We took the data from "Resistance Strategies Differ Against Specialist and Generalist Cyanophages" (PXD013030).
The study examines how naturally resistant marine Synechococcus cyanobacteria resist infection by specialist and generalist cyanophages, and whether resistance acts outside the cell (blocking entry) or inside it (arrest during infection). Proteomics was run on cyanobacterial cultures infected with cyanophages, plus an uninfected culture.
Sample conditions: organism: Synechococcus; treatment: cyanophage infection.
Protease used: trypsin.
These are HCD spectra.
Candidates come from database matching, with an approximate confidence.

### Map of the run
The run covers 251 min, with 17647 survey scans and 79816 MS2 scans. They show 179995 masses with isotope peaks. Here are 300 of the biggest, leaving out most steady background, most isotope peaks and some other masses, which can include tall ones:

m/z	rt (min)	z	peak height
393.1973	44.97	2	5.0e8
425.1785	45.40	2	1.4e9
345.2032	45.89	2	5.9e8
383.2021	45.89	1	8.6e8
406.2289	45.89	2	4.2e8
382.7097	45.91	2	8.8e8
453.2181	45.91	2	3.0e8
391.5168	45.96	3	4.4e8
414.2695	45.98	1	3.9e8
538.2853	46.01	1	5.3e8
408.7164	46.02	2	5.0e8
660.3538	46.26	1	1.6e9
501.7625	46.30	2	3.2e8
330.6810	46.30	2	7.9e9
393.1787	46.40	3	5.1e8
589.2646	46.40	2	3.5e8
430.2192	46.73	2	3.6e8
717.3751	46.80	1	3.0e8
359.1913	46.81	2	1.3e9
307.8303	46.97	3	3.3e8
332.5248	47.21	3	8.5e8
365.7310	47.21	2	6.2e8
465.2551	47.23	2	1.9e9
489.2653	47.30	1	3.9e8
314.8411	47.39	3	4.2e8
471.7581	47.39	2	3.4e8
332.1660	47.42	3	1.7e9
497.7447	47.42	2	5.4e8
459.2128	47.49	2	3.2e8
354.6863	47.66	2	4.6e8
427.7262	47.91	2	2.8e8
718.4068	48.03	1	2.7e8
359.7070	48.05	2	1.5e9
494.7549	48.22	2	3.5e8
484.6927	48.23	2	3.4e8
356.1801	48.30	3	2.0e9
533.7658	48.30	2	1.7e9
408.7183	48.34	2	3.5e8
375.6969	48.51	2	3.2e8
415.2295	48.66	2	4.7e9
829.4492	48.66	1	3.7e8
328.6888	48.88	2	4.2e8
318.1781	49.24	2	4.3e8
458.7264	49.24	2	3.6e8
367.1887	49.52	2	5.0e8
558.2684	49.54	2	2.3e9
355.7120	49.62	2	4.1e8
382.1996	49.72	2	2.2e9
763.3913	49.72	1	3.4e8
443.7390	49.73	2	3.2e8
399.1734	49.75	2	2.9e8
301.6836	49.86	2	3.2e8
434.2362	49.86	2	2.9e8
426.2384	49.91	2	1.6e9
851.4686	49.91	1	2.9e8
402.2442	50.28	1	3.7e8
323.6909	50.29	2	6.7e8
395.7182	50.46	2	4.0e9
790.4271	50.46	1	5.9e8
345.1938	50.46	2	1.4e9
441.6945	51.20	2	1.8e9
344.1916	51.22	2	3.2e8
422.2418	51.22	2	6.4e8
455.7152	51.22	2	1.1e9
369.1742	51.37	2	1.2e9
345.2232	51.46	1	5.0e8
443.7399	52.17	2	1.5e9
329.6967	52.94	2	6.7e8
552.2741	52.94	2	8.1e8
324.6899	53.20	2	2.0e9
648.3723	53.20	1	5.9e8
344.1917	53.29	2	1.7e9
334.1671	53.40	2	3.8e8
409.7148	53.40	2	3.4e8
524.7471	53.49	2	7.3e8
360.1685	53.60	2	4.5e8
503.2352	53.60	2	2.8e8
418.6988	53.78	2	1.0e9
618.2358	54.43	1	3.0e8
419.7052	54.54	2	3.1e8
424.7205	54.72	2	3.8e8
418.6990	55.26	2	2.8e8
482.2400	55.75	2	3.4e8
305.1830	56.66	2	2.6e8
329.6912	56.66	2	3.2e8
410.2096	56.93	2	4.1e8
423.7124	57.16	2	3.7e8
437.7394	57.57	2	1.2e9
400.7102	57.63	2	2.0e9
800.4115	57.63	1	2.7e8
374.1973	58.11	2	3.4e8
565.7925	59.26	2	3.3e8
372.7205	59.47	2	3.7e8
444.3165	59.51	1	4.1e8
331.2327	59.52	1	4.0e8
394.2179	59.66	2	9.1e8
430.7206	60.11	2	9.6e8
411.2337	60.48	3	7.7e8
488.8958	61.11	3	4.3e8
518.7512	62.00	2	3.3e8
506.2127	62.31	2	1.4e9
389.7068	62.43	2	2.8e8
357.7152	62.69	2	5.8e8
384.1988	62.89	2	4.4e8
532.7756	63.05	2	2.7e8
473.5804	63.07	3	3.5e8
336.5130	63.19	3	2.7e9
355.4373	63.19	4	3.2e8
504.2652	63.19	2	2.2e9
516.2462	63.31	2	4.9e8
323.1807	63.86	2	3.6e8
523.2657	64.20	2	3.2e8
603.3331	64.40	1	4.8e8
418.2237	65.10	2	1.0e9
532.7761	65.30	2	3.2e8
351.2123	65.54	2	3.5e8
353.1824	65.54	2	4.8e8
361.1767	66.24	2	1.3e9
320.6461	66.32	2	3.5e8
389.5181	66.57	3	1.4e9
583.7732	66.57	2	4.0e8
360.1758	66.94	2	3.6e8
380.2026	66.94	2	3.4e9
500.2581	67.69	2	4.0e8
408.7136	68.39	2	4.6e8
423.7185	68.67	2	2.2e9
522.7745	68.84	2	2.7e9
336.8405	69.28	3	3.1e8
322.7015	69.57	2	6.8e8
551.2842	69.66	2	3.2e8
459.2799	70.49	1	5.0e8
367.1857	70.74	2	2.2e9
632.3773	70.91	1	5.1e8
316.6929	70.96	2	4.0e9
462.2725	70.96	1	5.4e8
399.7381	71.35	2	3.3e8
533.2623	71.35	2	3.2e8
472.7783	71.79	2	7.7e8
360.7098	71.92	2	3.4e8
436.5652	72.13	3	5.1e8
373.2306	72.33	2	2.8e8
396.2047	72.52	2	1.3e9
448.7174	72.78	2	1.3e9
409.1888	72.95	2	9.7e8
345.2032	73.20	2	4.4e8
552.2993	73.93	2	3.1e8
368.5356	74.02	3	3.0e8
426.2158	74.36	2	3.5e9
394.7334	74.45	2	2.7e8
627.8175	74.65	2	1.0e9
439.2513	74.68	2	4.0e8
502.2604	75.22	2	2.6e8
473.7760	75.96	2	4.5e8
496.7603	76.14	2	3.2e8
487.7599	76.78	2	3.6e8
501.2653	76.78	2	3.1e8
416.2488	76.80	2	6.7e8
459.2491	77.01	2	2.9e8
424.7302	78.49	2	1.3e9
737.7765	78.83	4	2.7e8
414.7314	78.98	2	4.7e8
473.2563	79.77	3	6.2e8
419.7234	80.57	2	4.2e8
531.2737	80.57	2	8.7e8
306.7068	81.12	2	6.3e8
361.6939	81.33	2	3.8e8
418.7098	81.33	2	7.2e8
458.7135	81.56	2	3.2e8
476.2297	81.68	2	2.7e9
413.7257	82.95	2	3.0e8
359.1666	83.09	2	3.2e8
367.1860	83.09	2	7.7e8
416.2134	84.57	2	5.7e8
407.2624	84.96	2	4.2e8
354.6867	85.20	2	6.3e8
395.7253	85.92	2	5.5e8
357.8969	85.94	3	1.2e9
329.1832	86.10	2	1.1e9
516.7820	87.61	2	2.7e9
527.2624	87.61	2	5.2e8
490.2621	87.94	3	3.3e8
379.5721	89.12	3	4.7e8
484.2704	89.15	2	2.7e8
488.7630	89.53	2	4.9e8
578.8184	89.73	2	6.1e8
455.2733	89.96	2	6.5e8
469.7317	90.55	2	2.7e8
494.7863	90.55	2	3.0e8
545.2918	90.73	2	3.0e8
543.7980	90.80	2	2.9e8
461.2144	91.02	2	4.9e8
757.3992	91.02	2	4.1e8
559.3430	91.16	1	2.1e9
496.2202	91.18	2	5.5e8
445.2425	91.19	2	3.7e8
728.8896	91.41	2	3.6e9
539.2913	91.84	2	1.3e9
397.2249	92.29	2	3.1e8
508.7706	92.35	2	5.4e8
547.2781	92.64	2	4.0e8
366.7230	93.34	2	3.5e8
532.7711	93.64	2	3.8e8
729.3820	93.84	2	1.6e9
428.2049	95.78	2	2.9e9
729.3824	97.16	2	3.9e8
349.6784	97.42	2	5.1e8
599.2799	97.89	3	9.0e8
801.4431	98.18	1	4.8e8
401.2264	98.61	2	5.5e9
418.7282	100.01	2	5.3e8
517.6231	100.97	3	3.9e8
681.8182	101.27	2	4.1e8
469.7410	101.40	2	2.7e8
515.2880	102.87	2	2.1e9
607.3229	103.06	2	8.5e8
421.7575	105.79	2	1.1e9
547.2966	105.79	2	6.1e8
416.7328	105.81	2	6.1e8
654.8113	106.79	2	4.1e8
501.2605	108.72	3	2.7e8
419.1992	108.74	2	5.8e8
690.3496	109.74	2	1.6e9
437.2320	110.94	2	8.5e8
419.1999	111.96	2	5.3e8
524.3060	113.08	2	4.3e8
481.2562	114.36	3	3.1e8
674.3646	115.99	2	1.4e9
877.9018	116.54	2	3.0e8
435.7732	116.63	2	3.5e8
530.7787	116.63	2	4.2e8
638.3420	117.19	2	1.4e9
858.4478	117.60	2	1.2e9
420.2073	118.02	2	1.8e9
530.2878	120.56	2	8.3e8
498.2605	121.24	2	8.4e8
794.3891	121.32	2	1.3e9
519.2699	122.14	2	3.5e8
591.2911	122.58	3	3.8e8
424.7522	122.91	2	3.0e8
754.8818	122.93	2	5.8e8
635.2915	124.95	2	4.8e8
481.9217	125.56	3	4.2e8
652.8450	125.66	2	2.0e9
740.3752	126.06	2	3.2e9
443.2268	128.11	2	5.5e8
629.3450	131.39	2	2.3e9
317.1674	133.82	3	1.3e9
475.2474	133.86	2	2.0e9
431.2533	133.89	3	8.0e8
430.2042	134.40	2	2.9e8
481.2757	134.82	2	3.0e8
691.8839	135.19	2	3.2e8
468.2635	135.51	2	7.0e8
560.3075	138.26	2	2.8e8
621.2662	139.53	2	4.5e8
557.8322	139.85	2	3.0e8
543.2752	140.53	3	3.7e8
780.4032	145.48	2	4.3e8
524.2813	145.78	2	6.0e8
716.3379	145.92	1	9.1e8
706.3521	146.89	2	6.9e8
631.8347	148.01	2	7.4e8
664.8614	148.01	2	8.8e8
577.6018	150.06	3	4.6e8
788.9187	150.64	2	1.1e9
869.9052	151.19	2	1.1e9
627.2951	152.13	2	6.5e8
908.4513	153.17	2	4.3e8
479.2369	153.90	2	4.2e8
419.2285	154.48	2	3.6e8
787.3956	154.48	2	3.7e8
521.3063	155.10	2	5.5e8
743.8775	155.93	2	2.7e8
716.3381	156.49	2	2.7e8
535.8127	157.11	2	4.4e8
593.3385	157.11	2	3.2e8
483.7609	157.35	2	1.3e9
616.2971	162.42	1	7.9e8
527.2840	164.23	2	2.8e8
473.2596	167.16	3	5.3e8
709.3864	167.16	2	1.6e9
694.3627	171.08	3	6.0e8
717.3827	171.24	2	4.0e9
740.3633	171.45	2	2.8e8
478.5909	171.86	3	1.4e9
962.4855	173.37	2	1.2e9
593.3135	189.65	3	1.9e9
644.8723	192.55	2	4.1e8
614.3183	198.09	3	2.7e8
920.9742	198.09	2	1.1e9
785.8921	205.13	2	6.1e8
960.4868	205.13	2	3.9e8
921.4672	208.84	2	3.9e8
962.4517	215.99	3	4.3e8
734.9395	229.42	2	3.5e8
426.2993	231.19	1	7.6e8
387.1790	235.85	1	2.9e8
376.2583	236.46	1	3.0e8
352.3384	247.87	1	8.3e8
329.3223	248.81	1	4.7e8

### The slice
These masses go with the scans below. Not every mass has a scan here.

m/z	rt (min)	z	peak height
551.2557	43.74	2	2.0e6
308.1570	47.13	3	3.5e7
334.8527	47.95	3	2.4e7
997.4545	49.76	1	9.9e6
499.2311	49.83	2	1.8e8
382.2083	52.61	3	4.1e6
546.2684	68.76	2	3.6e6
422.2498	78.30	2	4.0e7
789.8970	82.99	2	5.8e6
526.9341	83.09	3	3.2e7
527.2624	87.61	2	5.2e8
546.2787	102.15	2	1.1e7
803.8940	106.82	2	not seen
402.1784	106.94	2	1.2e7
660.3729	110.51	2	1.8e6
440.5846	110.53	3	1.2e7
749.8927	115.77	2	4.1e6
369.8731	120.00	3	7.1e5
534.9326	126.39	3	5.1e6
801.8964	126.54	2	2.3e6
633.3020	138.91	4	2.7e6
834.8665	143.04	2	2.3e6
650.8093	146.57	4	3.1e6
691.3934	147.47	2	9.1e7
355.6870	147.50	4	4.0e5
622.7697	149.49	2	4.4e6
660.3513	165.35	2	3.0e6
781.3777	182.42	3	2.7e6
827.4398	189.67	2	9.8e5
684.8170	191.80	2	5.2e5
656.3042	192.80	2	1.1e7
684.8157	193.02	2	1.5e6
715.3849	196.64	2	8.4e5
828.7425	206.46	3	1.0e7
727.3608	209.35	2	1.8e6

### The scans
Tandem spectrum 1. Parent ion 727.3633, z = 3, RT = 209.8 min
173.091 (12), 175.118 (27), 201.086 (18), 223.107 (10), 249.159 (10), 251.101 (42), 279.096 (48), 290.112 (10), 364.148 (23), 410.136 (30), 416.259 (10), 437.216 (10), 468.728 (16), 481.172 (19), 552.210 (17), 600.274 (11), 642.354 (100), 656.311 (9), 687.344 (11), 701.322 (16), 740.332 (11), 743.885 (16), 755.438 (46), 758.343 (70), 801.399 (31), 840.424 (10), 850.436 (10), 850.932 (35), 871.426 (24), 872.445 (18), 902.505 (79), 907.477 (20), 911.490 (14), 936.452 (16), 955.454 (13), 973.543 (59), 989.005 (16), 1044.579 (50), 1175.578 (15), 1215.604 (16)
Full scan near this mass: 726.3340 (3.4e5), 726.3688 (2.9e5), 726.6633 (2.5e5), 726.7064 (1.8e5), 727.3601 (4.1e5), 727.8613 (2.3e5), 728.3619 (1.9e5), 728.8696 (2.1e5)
Fragment ions: 175.118 [y1], 656.311 [y6], 840.424 [y8], 955.454 [y9], 1215.604 [y11], 251.101 [b2], 290.112 [b3-H2O], 223.107 [a2]
Proposed peptide: YSGAGADELVFLDIAASHEGR isolated at M+2 (high)

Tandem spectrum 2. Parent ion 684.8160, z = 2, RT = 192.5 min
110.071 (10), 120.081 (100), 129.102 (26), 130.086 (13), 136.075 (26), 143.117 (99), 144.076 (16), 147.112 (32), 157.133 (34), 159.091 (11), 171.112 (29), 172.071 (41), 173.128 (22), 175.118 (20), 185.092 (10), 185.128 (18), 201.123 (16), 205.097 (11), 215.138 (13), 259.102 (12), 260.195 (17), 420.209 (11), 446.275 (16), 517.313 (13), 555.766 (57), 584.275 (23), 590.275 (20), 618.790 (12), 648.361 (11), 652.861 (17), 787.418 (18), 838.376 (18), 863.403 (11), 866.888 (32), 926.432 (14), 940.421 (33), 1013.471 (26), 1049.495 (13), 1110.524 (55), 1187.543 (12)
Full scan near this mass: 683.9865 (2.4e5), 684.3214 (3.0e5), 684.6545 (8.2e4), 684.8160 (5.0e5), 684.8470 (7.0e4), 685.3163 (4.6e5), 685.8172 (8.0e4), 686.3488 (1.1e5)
Fragment ions: nothing assigned
Proposed peptide: no confident match

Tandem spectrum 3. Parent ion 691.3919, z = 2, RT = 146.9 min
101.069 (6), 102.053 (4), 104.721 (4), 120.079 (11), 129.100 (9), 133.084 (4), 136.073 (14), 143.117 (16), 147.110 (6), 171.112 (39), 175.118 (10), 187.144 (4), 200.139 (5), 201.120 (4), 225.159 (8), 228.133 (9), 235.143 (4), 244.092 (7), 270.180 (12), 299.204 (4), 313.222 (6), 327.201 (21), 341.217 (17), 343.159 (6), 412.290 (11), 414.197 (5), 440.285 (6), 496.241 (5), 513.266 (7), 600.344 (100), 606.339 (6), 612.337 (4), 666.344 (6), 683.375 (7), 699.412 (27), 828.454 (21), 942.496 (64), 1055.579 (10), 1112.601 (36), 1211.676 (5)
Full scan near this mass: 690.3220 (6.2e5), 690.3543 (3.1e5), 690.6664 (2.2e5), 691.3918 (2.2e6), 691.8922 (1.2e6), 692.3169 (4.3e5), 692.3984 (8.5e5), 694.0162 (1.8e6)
Fragment ions: 175.118 [y1], 600.344 [y6], 699.412 [y7], 828.454 [y8], 942.496 [y9], 1055.579 [y10], 1112.601 [y11], 1211.676 [y12], 606.339 [y12^2], 171.112 [b2], 270.180 [b3], 327.201 [b4], 440.285 [b5], 683.375 [b7], 666.344 [b7-NH3], 143.117 [a2], 299.204 [a4], 412.290 [a5], 200.139 [int. IN-CO], 228.133 [int. IN], 244.092 [int. NE], 341.217 [int. AVGI], 343.159 [int. NEV], 414.197 [int. GINE], 102.053 [imm(E)]
Proposed peptide: VAVGINEVPSGLAR (very high)

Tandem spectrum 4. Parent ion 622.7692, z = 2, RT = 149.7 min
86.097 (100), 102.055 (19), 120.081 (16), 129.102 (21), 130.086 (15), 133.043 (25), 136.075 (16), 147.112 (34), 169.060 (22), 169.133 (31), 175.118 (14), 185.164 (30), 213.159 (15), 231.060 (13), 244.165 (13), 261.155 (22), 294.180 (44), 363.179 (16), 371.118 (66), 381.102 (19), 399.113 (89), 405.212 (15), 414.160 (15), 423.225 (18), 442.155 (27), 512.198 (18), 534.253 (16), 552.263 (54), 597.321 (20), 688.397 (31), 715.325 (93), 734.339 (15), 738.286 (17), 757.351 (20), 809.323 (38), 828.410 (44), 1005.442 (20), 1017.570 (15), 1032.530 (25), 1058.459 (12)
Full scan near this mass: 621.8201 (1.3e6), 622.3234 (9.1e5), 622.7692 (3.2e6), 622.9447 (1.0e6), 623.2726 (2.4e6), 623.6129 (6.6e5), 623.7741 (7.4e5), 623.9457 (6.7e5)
Fragment ions: nothing assigned
Proposed peptide: no reliable match

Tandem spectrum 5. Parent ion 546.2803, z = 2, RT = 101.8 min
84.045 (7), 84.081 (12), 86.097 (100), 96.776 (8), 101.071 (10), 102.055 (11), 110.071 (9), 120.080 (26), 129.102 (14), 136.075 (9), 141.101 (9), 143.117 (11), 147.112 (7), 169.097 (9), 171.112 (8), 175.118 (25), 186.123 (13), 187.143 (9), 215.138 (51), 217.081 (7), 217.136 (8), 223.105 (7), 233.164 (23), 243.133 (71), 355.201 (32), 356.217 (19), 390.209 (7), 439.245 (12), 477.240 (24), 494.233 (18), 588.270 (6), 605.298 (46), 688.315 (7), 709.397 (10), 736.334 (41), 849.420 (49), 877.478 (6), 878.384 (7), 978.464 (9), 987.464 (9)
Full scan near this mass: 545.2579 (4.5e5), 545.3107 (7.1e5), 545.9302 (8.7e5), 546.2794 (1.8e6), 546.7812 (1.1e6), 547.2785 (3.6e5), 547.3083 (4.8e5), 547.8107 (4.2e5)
Fragment ions: 175.118 [y1], 390.209 [y3], 477.240 [y4], 605.298 [y5], 736.334 [y6], 849.420 [y7], 978.464 [y8], 243.133 [b2], 356.217 [b3], 588.270 [y5-NH3], 215.138 [a2], 84.045 [imm(E-H2O)], 86.097 [imm(L/I)], 101.071 [imm(Q)], 102.055 [imm(E)]
Proposed peptide: LELMQSSQR (very high)

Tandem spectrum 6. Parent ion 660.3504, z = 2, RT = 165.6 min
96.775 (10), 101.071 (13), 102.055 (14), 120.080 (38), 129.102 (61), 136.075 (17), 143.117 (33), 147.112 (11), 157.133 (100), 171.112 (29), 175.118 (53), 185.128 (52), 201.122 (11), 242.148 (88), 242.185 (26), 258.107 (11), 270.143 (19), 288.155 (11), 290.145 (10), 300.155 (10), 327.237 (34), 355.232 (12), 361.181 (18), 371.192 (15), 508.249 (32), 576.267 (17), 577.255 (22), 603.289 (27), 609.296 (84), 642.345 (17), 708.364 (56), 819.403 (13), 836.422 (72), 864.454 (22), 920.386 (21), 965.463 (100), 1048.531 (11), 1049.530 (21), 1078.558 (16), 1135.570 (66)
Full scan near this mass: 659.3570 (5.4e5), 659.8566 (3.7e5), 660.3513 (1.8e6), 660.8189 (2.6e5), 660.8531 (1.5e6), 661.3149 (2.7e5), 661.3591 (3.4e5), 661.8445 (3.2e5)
Fragment ions: 175.118 [y1], 290.145 [y2], 361.181 [y3], 508.249 [y4], 609.296 [y5], 708.364 [y6], 836.422 [y7], 965.463 [y8], 1135.570 [y10], 185.128 [b2], 242.148 [b3], 355.232 [b4], 819.403 [y7-NH3], 157.133 [a2], 327.237 [a4], 143.117 [int. LG-CO], 171.112 [int. LG], 201.122 [int. VT], 258.107 [int. EQ], 300.155 [int. GLE], 371.192 [int. LEQ], 101.071 [imm(Q)], 102.055 [imm(E)], 120.080 [imm(F)]
Proposed peptide: ALGLEQVTFADR (very high)

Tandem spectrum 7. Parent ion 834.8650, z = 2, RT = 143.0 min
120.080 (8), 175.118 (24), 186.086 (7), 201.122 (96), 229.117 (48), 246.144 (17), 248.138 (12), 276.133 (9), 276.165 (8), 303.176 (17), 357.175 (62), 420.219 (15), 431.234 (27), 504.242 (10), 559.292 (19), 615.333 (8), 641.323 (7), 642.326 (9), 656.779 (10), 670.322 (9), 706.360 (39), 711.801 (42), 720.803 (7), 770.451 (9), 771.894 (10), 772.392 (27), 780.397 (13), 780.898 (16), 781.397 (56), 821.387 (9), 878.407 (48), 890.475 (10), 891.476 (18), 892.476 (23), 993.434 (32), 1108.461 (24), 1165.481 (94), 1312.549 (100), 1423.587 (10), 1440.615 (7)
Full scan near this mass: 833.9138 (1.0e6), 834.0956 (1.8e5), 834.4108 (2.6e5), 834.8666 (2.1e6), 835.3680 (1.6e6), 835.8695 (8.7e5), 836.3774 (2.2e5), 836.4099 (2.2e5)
Fragment ions: 175.118 [y1], 303.176 [y2], 431.234 [y3], 559.292 [y4], 706.360 [y5], 821.387 [y6], 878.407 [y7], 993.434 [y8], 1108.461 [y9], 1165.481 [y10], 1312.549 [y11], 656.779 [y11^2], 1440.615 [y12], 720.803 [y12^2], 229.117 [b2], 357.175 [b3], 504.242 [b4], 1423.587 [y12-NH3], 711.801 [y12-H2O^2], 201.122 [a2], 248.138 [int. QF-CO], 276.133 [int. QF], 120.080 [imm(F)]
Proposed peptide: DIQFGDDGDFQQQR (very high)

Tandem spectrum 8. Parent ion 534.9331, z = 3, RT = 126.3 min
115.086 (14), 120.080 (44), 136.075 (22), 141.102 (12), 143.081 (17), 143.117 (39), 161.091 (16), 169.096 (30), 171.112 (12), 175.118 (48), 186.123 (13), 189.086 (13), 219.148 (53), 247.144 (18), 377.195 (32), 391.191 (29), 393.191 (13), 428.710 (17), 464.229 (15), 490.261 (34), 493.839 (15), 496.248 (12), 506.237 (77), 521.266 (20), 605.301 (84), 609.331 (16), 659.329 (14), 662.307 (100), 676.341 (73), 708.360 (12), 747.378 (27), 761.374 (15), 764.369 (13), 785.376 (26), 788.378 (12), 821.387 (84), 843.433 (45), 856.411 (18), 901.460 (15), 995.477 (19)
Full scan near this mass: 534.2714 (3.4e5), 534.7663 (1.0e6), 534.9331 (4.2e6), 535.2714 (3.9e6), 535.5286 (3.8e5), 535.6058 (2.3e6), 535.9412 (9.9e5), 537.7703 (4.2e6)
Fragment ions: 175.118 [y1], 377.195 [y3], 506.237 [y4], 605.301 [y5], 676.341 [y6], 747.378 [y7], 171.112 [b2], 785.376 [b7], 393.191 [b7^2], 856.411 [b8], 428.710 [b8^2], 464.229 [b9^2], 143.117 [a2], 115.086 [int. AA-CO], 143.081 [int. AA]
Proposed peptide: GLK[+57.0215]NEADAAAVEAMR (low); else GLKNE[+57.0215]ADAAAVEAMR (very low); else GLKNEAD[+57.0215]AAAVEAMR (very low)
The peaks do not settle the modification site.

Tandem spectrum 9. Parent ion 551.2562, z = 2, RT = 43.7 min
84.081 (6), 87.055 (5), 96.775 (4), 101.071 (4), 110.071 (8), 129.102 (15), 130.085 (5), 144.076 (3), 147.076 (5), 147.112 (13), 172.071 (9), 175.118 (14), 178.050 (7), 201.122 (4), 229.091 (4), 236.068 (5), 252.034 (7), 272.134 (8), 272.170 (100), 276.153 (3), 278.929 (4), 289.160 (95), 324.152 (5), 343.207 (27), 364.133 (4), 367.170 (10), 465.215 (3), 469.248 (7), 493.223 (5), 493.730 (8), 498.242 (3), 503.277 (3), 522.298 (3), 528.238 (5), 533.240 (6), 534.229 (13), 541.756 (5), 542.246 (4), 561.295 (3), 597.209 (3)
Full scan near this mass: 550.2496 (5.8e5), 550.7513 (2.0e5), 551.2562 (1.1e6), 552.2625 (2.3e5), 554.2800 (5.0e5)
Fragment ions: nothing assigned
Proposed peptide: unknown

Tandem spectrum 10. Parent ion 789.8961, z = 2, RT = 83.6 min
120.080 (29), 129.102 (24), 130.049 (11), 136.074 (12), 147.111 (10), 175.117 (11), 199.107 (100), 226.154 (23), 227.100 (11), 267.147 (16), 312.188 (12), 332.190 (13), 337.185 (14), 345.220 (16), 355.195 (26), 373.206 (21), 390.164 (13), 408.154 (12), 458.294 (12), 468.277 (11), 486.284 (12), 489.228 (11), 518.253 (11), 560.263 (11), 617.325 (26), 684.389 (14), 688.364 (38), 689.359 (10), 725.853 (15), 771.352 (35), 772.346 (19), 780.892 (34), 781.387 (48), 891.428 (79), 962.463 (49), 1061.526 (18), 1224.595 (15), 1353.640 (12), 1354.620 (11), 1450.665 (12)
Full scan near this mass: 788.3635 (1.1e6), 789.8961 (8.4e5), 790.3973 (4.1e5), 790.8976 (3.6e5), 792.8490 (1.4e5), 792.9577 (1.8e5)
Fragment ions: 147.111 [y1], 332.190 [y3], 891.428 [y9], 962.463 [y10], 1061.526 [y11], 1224.595 [y12], 1353.640 [y13], 725.853 [y14^2], 226.154 [b2], 355.195 [b3], 518.253 [b4], 617.325 [b5], 688.364 [b6], 129.102 [y1-H2O], 337.185 [b3-H2O], 780.892 [p-H2O^2], 781.387 [p-NH3^2], 199.107 [int. PE-CO], 227.100 [int. PE], 390.164 [int. PEY], 489.228 [int. PEYV], 136.074 [imm(Y)]
Proposed peptide: KPEYVAPGGNAYGQK (very high)

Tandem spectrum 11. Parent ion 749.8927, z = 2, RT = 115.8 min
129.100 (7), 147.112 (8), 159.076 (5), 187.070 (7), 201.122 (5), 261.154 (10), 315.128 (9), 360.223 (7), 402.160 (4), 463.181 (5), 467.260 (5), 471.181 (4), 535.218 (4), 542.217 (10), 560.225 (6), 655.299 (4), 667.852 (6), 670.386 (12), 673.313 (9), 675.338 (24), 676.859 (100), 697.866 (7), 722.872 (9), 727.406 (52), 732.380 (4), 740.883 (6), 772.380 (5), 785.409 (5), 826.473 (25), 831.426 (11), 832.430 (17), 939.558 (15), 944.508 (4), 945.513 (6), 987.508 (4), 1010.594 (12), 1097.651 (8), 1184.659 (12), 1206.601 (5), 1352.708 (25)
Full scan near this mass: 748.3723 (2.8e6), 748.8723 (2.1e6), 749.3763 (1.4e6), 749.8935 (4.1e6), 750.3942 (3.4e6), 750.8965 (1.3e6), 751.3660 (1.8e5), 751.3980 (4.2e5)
Fragment ions: 147.112 [y1], 261.154 [y2], 360.223 [y3], 670.386 [y6], 727.406 [y7], 826.473 [y8], 939.558 [y9], 1010.594 [y10], 1184.659 [y12], 187.070 [b2], 315.128 [b3], 402.160 [b4], 560.225 [b6], 673.313 [b7], 772.380 [b8], 471.181 [b5-H2O], 542.217 [b6-H2O], 655.299 [b7-H2O], 159.076 [a2], 740.883 [p-H2O^2]
Proposed peptide: DAQSSALVGPNVVNK (very high)

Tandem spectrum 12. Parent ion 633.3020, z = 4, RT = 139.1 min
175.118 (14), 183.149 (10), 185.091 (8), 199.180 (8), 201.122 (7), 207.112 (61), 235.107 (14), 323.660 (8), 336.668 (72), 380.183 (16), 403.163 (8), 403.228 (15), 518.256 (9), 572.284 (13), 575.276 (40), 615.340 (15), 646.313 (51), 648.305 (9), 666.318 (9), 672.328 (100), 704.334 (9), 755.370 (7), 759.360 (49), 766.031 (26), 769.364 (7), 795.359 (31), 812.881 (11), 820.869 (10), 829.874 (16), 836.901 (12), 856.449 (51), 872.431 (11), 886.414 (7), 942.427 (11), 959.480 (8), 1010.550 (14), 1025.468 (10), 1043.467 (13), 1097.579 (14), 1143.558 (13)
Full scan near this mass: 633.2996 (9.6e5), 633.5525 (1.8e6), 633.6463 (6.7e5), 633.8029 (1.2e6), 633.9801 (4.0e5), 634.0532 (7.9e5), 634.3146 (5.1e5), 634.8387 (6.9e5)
Fragment ions: 175.118 [y1], 403.228 [y3], 518.256 [y4], 575.276 [y5], 672.328 [y6], 336.668 [y6^2], 759.360 [y7], 380.183 [y7^2], 959.480 [y9], 1143.558 [y11], 572.284 [y11^2], 766.031 [y21^3], 235.107 [b2], 829.874 [b15^2], 886.414 [b16^2], 820.869 [b15-H2O^2], 207.112 [a2], 185.091 [int. PS], 201.122 [int. SI]
Proposed peptide: AYWGLHDEASKEPSSISPGDVER (very high)

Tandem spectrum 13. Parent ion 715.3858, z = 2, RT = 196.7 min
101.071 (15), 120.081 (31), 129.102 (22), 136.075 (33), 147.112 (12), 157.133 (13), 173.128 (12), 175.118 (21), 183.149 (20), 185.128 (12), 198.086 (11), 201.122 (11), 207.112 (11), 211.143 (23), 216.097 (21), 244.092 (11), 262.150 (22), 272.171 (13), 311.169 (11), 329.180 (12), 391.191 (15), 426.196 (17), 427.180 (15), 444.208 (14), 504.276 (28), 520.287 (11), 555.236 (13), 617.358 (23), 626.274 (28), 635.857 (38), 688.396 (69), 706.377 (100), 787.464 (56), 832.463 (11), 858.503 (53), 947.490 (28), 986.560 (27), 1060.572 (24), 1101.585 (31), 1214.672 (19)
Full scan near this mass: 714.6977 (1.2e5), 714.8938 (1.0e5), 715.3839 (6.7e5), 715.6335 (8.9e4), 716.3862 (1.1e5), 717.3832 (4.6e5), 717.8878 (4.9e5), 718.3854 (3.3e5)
Fragment ions: 175.118 [y1], 262.150 [y2], 391.191 [y3], 504.276 [y4], 617.358 [y5], 688.396 [y6], 787.464 [y7], 858.503 [y8], 986.560 [y9], 1101.585 [y10], 1214.672 [y11], 216.097 [b2], 329.180 [b3], 444.208 [b4], 198.086 [b2-H2O], 311.169 [b3-H2O], 426.196 [b4-H2O], 427.180 [b4-NH3], 555.236 [b5-NH3], 626.274 [b6-NH3], 101.071 [a1], 706.377 [p-H2O^2], 157.133 [int. AL-CO], 173.128 [int. SL-CO], 185.128 [int. AL], 201.122 [int. SL], 244.092 [int. DQ]
Proposed peptide: QSLDQAVALLESR (very high)

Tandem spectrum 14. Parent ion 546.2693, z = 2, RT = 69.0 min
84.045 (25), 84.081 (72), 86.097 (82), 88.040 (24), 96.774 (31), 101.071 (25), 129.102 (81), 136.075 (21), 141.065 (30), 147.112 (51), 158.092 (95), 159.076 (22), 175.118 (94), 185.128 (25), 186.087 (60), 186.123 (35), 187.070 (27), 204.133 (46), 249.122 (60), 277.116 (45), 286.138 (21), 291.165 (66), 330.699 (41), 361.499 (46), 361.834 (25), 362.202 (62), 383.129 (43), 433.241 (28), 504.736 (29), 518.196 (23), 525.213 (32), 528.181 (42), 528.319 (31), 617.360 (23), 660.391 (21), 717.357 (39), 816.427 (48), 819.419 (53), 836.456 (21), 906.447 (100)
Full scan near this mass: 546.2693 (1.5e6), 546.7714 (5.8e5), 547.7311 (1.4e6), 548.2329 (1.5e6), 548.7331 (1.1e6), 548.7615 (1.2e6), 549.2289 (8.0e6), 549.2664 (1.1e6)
Fragment ions: 175.118 [y1], 617.360 [y5], 819.419 [y7], 906.447 [y8], 186.087 [b2], 158.092 [a2], 84.045 [imm(E-H2O)], 86.097 [imm(L/I)], 88.040 [imm(D)]
Proposed peptide: NASSDTIVER (moderate)

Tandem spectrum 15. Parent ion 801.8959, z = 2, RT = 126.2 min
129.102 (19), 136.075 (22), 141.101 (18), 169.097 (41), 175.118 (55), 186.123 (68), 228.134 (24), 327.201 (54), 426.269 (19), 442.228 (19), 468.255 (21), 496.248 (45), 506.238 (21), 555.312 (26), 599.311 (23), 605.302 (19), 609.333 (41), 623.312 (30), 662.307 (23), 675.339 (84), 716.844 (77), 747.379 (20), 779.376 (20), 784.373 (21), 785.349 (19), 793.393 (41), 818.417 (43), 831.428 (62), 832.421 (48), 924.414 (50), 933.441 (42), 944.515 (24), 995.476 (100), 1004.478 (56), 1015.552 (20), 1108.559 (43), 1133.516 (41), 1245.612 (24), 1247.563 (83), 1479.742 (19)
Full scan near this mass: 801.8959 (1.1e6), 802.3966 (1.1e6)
Fragment ions: 175.118 [y1], 506.238 [y4], 605.302 [y5], 747.379 [y7], 818.417 [y8], 933.441 [y9], 1004.478 [y10], 1133.516 [y11], 1247.563 [y12], 716.844 [y13^2], 599.311 [b5], 793.393 [p-NH3^2]
Proposed peptide: GLK[+57.0215]NEADAAAVEAMR (low); else [+57.0215]-GLKNEADAAAVEAMR (very low)
The peaks do not settle the modification site.

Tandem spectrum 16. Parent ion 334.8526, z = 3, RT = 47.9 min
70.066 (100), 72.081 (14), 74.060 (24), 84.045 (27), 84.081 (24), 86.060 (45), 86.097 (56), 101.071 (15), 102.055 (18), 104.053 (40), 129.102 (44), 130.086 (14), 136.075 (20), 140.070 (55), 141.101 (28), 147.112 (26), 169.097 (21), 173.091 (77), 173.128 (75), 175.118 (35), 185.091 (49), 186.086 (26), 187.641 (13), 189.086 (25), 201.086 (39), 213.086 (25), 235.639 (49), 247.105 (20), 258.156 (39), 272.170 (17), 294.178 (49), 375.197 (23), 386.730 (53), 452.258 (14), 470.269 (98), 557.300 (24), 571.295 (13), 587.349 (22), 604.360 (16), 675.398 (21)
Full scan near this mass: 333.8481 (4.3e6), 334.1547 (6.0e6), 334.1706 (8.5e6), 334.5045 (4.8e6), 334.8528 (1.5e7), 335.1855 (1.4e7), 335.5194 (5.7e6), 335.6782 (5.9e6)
Fragment ions: 147.112 [y1], 74.060 [y1^2], 187.641 [y3^2], 604.360 [y5], 675.398 [y6], 386.730 [y7^2], 258.156 [y7^3], 129.102 [y1-H2O], 130.086 [y1-NH3], 213.086 [b2-H2O], 102.055 [a1], 70.066 [imm(P)], 72.081 [imm(V)], 84.045 [imm(E-H2O)], 84.081 [imm(K-NH3)]
Proposed peptide: ETPATEVKK (very high)

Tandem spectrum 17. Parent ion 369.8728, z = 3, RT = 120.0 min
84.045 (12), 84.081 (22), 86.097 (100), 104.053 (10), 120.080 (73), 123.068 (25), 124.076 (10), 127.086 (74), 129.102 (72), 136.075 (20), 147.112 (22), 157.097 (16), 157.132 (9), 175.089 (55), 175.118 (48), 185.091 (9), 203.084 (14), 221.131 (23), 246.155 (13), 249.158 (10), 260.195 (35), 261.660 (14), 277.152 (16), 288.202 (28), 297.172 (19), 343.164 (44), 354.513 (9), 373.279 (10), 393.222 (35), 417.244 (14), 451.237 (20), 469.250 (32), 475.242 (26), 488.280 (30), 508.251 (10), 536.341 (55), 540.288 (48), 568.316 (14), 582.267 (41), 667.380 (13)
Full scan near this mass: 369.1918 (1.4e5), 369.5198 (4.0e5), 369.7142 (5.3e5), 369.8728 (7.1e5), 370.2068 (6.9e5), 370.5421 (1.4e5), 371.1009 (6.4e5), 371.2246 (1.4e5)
Fragment ions: 175.118 [y1], 246.155 [y2], 393.222 [y3], 540.288 [y4], 469.250 [b5], 568.316 [b6], 451.237 [b5-H2O], 120.080 [imm(F)]
Proposed peptide: RGPGTVFFAR (very high)

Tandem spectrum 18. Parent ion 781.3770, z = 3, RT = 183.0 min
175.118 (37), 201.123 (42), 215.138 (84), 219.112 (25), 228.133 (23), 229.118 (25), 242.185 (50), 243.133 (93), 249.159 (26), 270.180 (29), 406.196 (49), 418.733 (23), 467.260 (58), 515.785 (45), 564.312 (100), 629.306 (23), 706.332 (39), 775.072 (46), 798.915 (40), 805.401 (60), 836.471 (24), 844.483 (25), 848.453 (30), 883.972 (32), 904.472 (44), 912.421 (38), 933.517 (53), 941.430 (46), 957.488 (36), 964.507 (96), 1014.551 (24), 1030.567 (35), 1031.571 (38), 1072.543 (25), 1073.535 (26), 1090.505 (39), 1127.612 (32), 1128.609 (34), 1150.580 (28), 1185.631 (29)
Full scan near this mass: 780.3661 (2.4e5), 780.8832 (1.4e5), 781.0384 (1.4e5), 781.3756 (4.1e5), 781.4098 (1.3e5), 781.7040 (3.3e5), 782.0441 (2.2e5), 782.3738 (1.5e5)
Fragment ions: 964.507 [y8], 1150.580 [y9], 912.421 [y16^2], 243.133 [b2], 406.196 [b3], 215.138 [a2]
Proposed peptide: IEYIVEDGASDWPTFAEK[+57.0215]SK (very low); else IEYIVEDGASDWPTFAE[+57.0215]KSK (very low)
The peaks do not settle the modification site.

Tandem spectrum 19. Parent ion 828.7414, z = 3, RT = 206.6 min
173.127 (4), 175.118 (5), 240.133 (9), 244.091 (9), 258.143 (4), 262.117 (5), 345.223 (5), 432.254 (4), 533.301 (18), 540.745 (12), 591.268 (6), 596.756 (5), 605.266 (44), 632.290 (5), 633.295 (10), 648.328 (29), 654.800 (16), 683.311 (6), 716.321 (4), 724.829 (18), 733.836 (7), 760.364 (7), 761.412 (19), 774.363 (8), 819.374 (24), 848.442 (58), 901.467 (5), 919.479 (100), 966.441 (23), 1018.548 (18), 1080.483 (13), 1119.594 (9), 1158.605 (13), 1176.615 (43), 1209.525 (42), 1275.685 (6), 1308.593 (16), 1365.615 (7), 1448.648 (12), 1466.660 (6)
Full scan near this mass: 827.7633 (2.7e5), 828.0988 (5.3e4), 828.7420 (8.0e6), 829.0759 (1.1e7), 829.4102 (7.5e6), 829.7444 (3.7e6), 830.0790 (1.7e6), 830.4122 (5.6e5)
Fragment ions: 175.118 [y1], 345.223 [y3], 432.254 [y4], 533.301 [y5], 648.328 [y6], 761.412 [y7], 848.442 [y8], 919.479 [y9], 1018.548 [y10], 1119.594 [y11], 1176.615 [y12], 1275.685 [y13], 633.295 [b5], 819.374 [b6], 966.441 [b7], 1080.483 [b8], 540.745 [b8^2], 1209.525 [b9], 605.266 [b9^2], 1308.593 [b10], 654.800 [b10^2], 1365.615 [b11], 683.311 [b11^2], 1466.660 [b12], 733.836 [b12^2], 901.467 [y9-H2O], 1158.605 [y12-H2O], 596.756 [b9-NH3^2], 1448.648 [b12-H2O], 724.829 [b12-H2O^2], 774.363 [b13-H2O^2], 240.133 [int. VGT-H2O], 244.091 [int. NE], 258.143 [int. VGT], 262.117 [int. FN]
Proposed peptide: RPESYWFNEVGTVASIDTSGIR (very high)

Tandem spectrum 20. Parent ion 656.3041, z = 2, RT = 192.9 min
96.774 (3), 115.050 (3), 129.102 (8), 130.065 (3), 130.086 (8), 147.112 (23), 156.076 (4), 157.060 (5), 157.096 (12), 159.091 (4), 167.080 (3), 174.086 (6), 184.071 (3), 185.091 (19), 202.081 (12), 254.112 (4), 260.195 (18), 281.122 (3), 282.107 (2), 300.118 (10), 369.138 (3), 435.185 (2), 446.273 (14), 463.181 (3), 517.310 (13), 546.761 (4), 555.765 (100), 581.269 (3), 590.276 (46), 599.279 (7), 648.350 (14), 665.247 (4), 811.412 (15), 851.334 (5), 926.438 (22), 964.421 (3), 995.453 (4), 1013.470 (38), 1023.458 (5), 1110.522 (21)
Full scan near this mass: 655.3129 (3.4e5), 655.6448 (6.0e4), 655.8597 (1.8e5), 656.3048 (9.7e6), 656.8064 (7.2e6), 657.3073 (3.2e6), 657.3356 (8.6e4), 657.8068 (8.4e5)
Fragment ions: 147.112 [y1], 260.195 [y2], 446.273 [y3], 517.310 [y4], 648.350 [y5], 811.412 [y6], 926.438 [y7], 1013.470 [y8], 1110.522 [y9], 555.765 [y9^2], 599.279 [y10^2], 115.050 [b2], 202.081 [b3], 129.102 [y1-H2O], 130.086 [y1-NH3], 995.453 [y8-H2O], 546.761 [y9-H2O^2], 590.276 [y10-H2O^2], 184.071 [b3-H2O], 281.122 [b4-H2O], 174.086 [a3], 157.096 [int. SP-CO], 167.080 [int. SP-H2O], 185.091 [int. SP], 282.107 [int. PSD-H2O], 300.118 [int. PSD], 463.181 [int. PSDY], 159.091 [imm(W)]
Proposed peptide: GGSPSDYMAWLK (very high)

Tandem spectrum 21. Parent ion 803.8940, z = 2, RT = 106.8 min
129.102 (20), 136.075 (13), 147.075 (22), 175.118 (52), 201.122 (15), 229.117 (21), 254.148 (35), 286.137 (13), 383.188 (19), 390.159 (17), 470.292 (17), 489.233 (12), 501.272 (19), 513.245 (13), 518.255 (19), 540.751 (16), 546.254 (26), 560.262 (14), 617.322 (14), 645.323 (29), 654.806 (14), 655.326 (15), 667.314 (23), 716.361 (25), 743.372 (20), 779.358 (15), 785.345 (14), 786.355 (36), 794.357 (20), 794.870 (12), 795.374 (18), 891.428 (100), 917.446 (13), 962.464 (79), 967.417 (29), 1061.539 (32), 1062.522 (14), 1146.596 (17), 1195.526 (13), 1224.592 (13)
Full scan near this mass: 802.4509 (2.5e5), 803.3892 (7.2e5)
Fragment ions: 891.428 [y9], 962.464 [y10], 1061.539 [y11], 1224.592 [y12], 254.148 [b2], 383.188 [b3], 546.254 [b4], 645.323 [b5], 716.361 [b6], 129.102 [a1], 518.255 [a4], 795.374 [p-NH3^2], 489.233 [int. PEYV], 136.075 [imm(Y)]
Proposed peptide: K[+27.9949]PEYVAPGGNAYGQK (low)

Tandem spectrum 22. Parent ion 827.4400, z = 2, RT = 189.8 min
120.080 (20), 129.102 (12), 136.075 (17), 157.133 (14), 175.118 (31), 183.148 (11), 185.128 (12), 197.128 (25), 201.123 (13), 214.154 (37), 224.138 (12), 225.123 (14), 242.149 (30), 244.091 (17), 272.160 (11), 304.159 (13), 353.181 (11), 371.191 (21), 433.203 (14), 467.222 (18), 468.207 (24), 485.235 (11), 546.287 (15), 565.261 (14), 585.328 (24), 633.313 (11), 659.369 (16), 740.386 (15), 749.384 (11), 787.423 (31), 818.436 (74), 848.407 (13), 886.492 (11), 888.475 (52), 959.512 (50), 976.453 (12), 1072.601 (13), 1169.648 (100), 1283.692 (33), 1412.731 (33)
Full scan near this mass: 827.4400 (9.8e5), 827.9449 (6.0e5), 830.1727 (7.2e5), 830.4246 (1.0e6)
Fragment ions: 175.118 [y1], 304.159 [y2], 433.203 [y3], 546.287 [y4], 659.369 [y5], 787.423 [y6], 888.475 [y7], 959.512 [y8], 1072.601 [y9], 1169.648 [y10], 585.328 [y10^2], 1283.692 [y11], 1412.731 [y12], 242.149 [b2], 371.191 [b3], 485.235 [b4], 224.138 [b2-H2O], 225.123 [b2-NH3], 353.181 [b3-H2O], 467.222 [b4-H2O], 468.207 [b4-NH3], 565.261 [b5-NH3], 749.384 [b7-NH3], 214.154 [a2], 818.436 [p-H2O^2], 157.133 [int. LA-CO], 185.128 [int. LA], 244.091 [int. EN]
Proposed peptide: QLENPLATQLLEER (very high)

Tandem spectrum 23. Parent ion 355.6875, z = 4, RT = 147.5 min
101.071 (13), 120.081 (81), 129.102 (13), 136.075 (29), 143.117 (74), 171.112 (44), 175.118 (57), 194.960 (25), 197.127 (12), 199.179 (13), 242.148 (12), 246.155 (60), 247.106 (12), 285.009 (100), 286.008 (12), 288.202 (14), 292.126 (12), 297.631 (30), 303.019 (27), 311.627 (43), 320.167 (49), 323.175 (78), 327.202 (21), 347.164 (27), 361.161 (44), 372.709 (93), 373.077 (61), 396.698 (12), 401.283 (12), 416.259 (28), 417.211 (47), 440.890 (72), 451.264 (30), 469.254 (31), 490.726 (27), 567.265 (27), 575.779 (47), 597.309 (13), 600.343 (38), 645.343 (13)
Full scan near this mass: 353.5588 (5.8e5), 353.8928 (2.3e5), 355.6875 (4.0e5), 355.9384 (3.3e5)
Compared with scan 3, this peptide measures about 37.95 Da heavier. Shared peaks include that scan's b2, b4, y1 and y6.
Fragment ions: 175.118 [y1], 246.155 [y2], 416.259 [y4], 600.343 [y6], 490.726 [y9^2], 575.779 [y11^2], 171.112 [b2], 327.202 [b4], 567.265 [y11-NH3^2], 143.117 [a2], 242.148 [int. GLA]
Proposed peptide: VAVGINEVPSGLAR with a calcium ion in place of two protons (+37.947 Da) (unlocalised) (high)

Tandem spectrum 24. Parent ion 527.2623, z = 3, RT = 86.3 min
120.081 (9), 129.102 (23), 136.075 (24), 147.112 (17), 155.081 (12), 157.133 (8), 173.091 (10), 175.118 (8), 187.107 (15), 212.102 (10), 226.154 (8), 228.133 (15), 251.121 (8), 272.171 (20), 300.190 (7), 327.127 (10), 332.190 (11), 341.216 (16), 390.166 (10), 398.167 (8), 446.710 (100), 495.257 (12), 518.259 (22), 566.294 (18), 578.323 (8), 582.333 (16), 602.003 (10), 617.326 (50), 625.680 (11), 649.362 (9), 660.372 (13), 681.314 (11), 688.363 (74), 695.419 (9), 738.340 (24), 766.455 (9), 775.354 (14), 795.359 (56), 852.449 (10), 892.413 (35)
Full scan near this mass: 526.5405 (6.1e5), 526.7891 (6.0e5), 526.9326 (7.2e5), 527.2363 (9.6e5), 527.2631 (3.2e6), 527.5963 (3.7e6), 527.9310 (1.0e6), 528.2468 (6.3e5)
Against scan 10, the neutral mass is about 0.99 Da heavier. Shared peaks include scan 10's b2, b4, b5, b6, y1 and y3. Shifted by that mass: scan 10's y9 to 892.413.
Fragment ions: 147.112 [y1], 332.190 [y3], 495.257 [y4], 566.294 [y5], 681.314 [y6], 738.340 [y7], 795.359 [y8], 892.413 [y9], 446.710 [y9^2], 226.154 [b2], 518.259 [b4], 617.326 [b5], 688.363 [b6], 129.102 [y1-H2O], 251.121 [b4-NH3^2], 660.372 [a6], 155.081 [int. PG], 212.102 [int. PGG], 327.127 [int. PGGN[+0.9840]], 390.166 [int. PEY], 398.167 [int. PGGN[+0.9840]A], 136.075 [imm(Y)]
Proposed peptide: KPEYVAPGGN[+0.9840]AYGQK (very high)

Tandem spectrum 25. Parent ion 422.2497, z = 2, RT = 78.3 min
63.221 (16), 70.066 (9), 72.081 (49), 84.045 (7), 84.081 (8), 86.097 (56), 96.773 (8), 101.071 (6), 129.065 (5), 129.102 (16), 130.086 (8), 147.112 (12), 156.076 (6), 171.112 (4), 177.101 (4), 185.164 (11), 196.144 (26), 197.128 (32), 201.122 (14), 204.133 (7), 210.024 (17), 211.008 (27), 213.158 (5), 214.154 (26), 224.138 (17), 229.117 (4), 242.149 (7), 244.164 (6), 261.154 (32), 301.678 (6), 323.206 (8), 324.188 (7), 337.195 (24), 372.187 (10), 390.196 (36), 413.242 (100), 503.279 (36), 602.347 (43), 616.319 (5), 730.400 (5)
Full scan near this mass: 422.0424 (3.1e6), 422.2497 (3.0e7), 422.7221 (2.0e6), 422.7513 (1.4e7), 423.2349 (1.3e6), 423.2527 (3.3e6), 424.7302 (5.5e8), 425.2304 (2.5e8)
Fragment ions: 147.112 [y1], 261.154 [y2], 337.195 [y6^2], 171.112 [b1], 129.102 [y1-H2O], 130.086 [y1-NH3], 84.045 [imm(E-H2O)], 84.081 [imm(K-NH3)], 86.097 [imm(L/I)]
Proposed peptide: [+57.0215]-LELGLNK (low)

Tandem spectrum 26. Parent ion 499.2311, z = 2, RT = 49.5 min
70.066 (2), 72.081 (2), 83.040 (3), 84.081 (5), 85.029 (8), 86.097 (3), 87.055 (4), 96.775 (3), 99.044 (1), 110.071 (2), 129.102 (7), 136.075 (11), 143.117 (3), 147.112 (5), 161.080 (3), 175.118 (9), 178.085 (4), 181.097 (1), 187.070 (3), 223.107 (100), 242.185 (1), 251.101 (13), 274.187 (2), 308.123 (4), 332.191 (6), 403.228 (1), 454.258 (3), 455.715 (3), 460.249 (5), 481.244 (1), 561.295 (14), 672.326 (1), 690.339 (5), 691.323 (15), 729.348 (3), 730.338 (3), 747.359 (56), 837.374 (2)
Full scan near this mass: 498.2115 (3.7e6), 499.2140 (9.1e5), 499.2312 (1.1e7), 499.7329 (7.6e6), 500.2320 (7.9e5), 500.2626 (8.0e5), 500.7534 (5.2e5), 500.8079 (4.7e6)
Fragment ions: 147.112 [y1], 332.191 [y3], 403.228 [y4], 460.249 [y5], 561.295 [y6], 690.339 [y7], 747.359 [y8], 455.715 [y9^2], 251.101 [b2], 308.123 [b3], 129.102 [y1-H2O], 672.326 [y7-H2O], 729.348 [y8-H2O], 730.338 [y8-NH3], 223.107 [a2], 187.070 [int. GE], 84.081 [imm(K-NH3)], 136.075 [imm(Y)]
Proposed peptide: SYGETGAGQK (very high)

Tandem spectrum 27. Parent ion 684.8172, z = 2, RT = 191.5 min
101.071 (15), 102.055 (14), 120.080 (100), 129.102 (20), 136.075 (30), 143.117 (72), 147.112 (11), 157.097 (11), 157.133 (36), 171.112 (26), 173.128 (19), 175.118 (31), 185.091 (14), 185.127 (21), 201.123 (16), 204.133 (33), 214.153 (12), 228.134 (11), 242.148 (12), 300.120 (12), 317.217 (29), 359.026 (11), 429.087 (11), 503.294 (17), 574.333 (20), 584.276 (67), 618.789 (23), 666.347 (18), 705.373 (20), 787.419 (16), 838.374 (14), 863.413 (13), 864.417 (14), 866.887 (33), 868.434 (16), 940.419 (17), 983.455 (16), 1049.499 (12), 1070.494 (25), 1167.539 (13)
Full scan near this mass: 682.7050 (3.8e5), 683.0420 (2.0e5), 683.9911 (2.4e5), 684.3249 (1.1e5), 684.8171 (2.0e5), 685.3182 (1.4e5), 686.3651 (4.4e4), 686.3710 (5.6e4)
Fragment ions: nothing assigned
Proposed peptide: unassigned

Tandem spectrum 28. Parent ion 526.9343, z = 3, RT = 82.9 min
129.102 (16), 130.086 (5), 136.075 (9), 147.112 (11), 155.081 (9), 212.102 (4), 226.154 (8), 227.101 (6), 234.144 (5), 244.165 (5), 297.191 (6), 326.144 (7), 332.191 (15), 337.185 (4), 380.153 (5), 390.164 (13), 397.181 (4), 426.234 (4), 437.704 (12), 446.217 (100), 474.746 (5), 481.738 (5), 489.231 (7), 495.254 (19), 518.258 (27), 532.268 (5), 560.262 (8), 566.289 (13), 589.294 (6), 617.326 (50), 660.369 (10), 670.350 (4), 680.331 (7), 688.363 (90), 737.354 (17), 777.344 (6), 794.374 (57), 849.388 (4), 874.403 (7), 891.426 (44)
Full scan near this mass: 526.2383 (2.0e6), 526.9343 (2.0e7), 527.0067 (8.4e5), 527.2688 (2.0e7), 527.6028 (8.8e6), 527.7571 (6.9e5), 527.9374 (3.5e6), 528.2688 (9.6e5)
Same neutral mass as scan 10, in a different charge state. Recurring here: scan 10's b2, b4, b5, b6, y1, y3 and y9.
Fragment ions: 147.112 [y1], 332.191 [y3], 495.254 [y4], 566.289 [y5], 680.331 [y6], 737.354 [y7], 794.374 [y8], 891.426 [y9], 446.217 [y9^2], 481.738 [y10^2], 226.154 [b2], 518.258 [b4], 617.326 [b5], 688.363 [b6], 129.102 [y1-H2O], 130.086 [y1-NH3], 777.344 [y8-NH3], 874.403 [y9-NH3], 437.704 [y9-NH3^2], 337.185 [b3-H2O], 670.350 [b6-H2O], 660.369 [a6], 155.081 [int. PG], 212.102 [int. PGG], 227.101 [int. PE], 326.144 [int. PGGN], 390.164 [int. PEY], 397.181 [int. PGGNA], 489.231 [int. PEYV], 136.075 [imm(Y)]
Proposed peptide: KPEYVAPGGNAYGQK (very high)

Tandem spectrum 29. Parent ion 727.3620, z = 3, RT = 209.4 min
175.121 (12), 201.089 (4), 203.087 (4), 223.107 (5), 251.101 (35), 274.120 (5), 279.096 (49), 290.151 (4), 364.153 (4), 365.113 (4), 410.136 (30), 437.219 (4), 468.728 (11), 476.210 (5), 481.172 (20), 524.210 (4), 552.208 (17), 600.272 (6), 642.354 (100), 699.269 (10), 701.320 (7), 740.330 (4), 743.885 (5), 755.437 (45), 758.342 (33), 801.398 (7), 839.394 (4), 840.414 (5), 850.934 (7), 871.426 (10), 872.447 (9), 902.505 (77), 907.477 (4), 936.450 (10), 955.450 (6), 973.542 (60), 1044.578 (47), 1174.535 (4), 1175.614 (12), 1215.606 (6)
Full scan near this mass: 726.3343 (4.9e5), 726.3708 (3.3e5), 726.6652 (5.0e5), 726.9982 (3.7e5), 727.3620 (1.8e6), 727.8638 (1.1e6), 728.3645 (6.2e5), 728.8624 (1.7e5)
Fragment ions: 175.121 [y1], 955.450 [y9], 1215.606 [y11], 251.101 [b2], 223.107 [a2]
Proposed peptide: YSGAGADELVFLDIAASHEGR isolated at M+2 (low)

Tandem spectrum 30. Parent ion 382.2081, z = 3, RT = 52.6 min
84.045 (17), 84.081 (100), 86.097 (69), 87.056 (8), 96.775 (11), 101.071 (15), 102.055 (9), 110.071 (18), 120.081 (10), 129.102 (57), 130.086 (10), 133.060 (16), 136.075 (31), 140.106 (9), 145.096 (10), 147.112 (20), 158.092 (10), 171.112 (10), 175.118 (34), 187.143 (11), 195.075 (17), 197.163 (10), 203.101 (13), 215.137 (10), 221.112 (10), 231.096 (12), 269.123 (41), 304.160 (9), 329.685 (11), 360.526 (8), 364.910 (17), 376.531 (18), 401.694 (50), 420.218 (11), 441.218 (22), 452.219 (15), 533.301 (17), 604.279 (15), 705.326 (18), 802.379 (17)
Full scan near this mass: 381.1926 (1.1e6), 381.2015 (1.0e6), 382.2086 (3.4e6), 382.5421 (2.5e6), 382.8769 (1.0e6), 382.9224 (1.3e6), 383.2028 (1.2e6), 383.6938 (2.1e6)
Fragment ions: 175.118 [y1], 304.160 [y2], 441.218 [y3], 221.112 [y3^2], 604.279 [y4], 705.326 [y5], 802.379 [y6], 401.694 [y6^2], 452.219 [y7^2], 158.092 [y1-NH3], 376.531 [p-NH3^3], 187.143 [int. IT-CO], 215.137 [int. IT], 84.045 [imm(E-H2O)], 84.081 [imm(K-NH3)], 86.097 [imm(L/I)], 102.055 [imm(E)], 110.071 [imm(H)], 136.075 [imm(Y)]
Proposed peptide: KITPTYHER (very high)

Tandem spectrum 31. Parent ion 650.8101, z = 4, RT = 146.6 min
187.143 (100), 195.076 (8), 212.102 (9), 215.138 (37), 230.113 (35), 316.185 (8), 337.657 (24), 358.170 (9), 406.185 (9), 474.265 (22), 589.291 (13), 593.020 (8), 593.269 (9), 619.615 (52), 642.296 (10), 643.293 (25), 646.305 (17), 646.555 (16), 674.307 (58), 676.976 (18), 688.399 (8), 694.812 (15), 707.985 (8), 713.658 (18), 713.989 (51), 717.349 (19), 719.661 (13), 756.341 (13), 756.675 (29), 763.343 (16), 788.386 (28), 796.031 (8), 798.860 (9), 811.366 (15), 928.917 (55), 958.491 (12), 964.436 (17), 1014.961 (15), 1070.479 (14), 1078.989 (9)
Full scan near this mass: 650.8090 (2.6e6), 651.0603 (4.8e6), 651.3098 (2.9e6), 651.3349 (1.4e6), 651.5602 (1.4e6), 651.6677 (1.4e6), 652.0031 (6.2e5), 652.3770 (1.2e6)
Fragment ions: 674.307 [y6], 337.657 [y6^2], 811.366 [y7], 406.185 [y7^2], 694.812 [y11^2], 763.343 [y12^2], 798.860 [y13^2], 928.917 [y15^2], 619.615 [y15^3], 964.436 [y16^2], 643.293 [y16^3], 1014.961 [y17^2], 676.976 [y17^3], 1078.989 [y18^2], 719.661 [y18^3], 796.031 [y20^3], 215.138 [b2], 316.185 [b3], 1070.479 [y18-NH3^2], 187.143 [a2], 646.305 [p-H2O^4], 646.555 [p-NH3^4], 212.102 [int. TQ-H2O], 230.113 [int. TQ], 358.170 [int. TQQ]
Proposed peptide: TLTQQTAPYAHWEYVHPETGDR (very high)

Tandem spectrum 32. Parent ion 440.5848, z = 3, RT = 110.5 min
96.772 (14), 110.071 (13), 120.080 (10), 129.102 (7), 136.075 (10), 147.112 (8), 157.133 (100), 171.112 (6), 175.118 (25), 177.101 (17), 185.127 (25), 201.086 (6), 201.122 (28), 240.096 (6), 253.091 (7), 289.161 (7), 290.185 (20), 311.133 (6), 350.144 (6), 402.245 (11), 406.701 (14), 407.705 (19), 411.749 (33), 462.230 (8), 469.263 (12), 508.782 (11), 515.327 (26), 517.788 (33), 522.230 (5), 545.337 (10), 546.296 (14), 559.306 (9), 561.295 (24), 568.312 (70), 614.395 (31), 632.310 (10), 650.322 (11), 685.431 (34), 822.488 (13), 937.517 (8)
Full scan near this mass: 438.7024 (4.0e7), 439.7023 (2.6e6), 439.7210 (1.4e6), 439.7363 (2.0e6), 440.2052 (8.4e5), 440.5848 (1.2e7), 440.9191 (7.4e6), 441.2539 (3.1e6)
Fragment ions: 175.118 [y1], 289.161 [y2], 402.245 [y3], 515.327 [y4], 614.395 [y5], 685.431 [y6], 822.488 [y7], 411.749 [y7^2], 937.517 [y8], 469.263 [y8^2], 517.788 [y9^2], 568.312 [y10^2], 185.127 [b2], 508.782 [y9-H2O^2], 559.306 [y10-H2O^2], 157.133 [a2], 171.112 [int. AV], 253.091 [int. DH], 350.144 [int. PDH], 110.071 [imm(H)]
Proposed peptide: AITPDHAVLINR (very high)

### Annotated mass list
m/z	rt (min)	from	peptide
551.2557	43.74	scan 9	not assigned
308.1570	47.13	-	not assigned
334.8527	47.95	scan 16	ETPATEVKK
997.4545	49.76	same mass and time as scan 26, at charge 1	SYGETGAGQK
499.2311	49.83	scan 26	SYGETGAGQK
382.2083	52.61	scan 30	KITPTYHER
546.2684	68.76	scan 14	NASSDTIVER (uncertain)
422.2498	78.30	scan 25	[+57.0215]-LELGLNK (only a guess)
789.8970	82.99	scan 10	KPEYVAPGGNAYGQK
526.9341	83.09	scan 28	KPEYVAPGGNAYGQK
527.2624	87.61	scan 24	KPEYVAPGGN[+0.9840]AYGQK
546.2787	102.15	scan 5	LELMQSSQR
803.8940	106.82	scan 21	K[+27.9949]PEYVAPGGNAYGQK (only a guess)
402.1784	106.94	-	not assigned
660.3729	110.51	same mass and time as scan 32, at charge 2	AITPDHAVLINR
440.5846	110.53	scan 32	AITPDHAVLINR
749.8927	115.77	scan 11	DAQSSALVGPNVVNK
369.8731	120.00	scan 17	RGPGTVFFAR
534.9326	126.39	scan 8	GLK[+57.0215]NEADAAAVEAMR (only a guess)
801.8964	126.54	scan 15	GLK[+57.0215]NEADAAAVEAMR (only a guess)
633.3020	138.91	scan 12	AYWGLHDEASKEPSSISPGDVER
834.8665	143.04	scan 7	DIQFGDDGDFQQQR
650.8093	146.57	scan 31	TLTQQTAPYAHWEYVHPETGDR
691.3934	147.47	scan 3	VAVGINEVPSGLAR
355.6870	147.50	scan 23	VAVGINEVPSGLAR with a calcium ion in place of two protons (+37.947 Da) (unlocalised)
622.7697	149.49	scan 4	not assigned
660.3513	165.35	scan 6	ALGLEQVTFADR
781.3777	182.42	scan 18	IEYIVEDGASDWPTFAEK[+57.0215]SK (only a guess)
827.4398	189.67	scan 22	QLENPLATQLLEER
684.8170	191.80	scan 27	not assigned
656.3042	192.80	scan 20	GGSPSDYMAWLK
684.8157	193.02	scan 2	not assigned
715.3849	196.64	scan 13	QSLDQAVALLESR
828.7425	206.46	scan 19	RPESYWFNEVGTVASIDTSGIR
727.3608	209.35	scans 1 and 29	YSGAGADELVFLDIAASHEGR isolated at M+2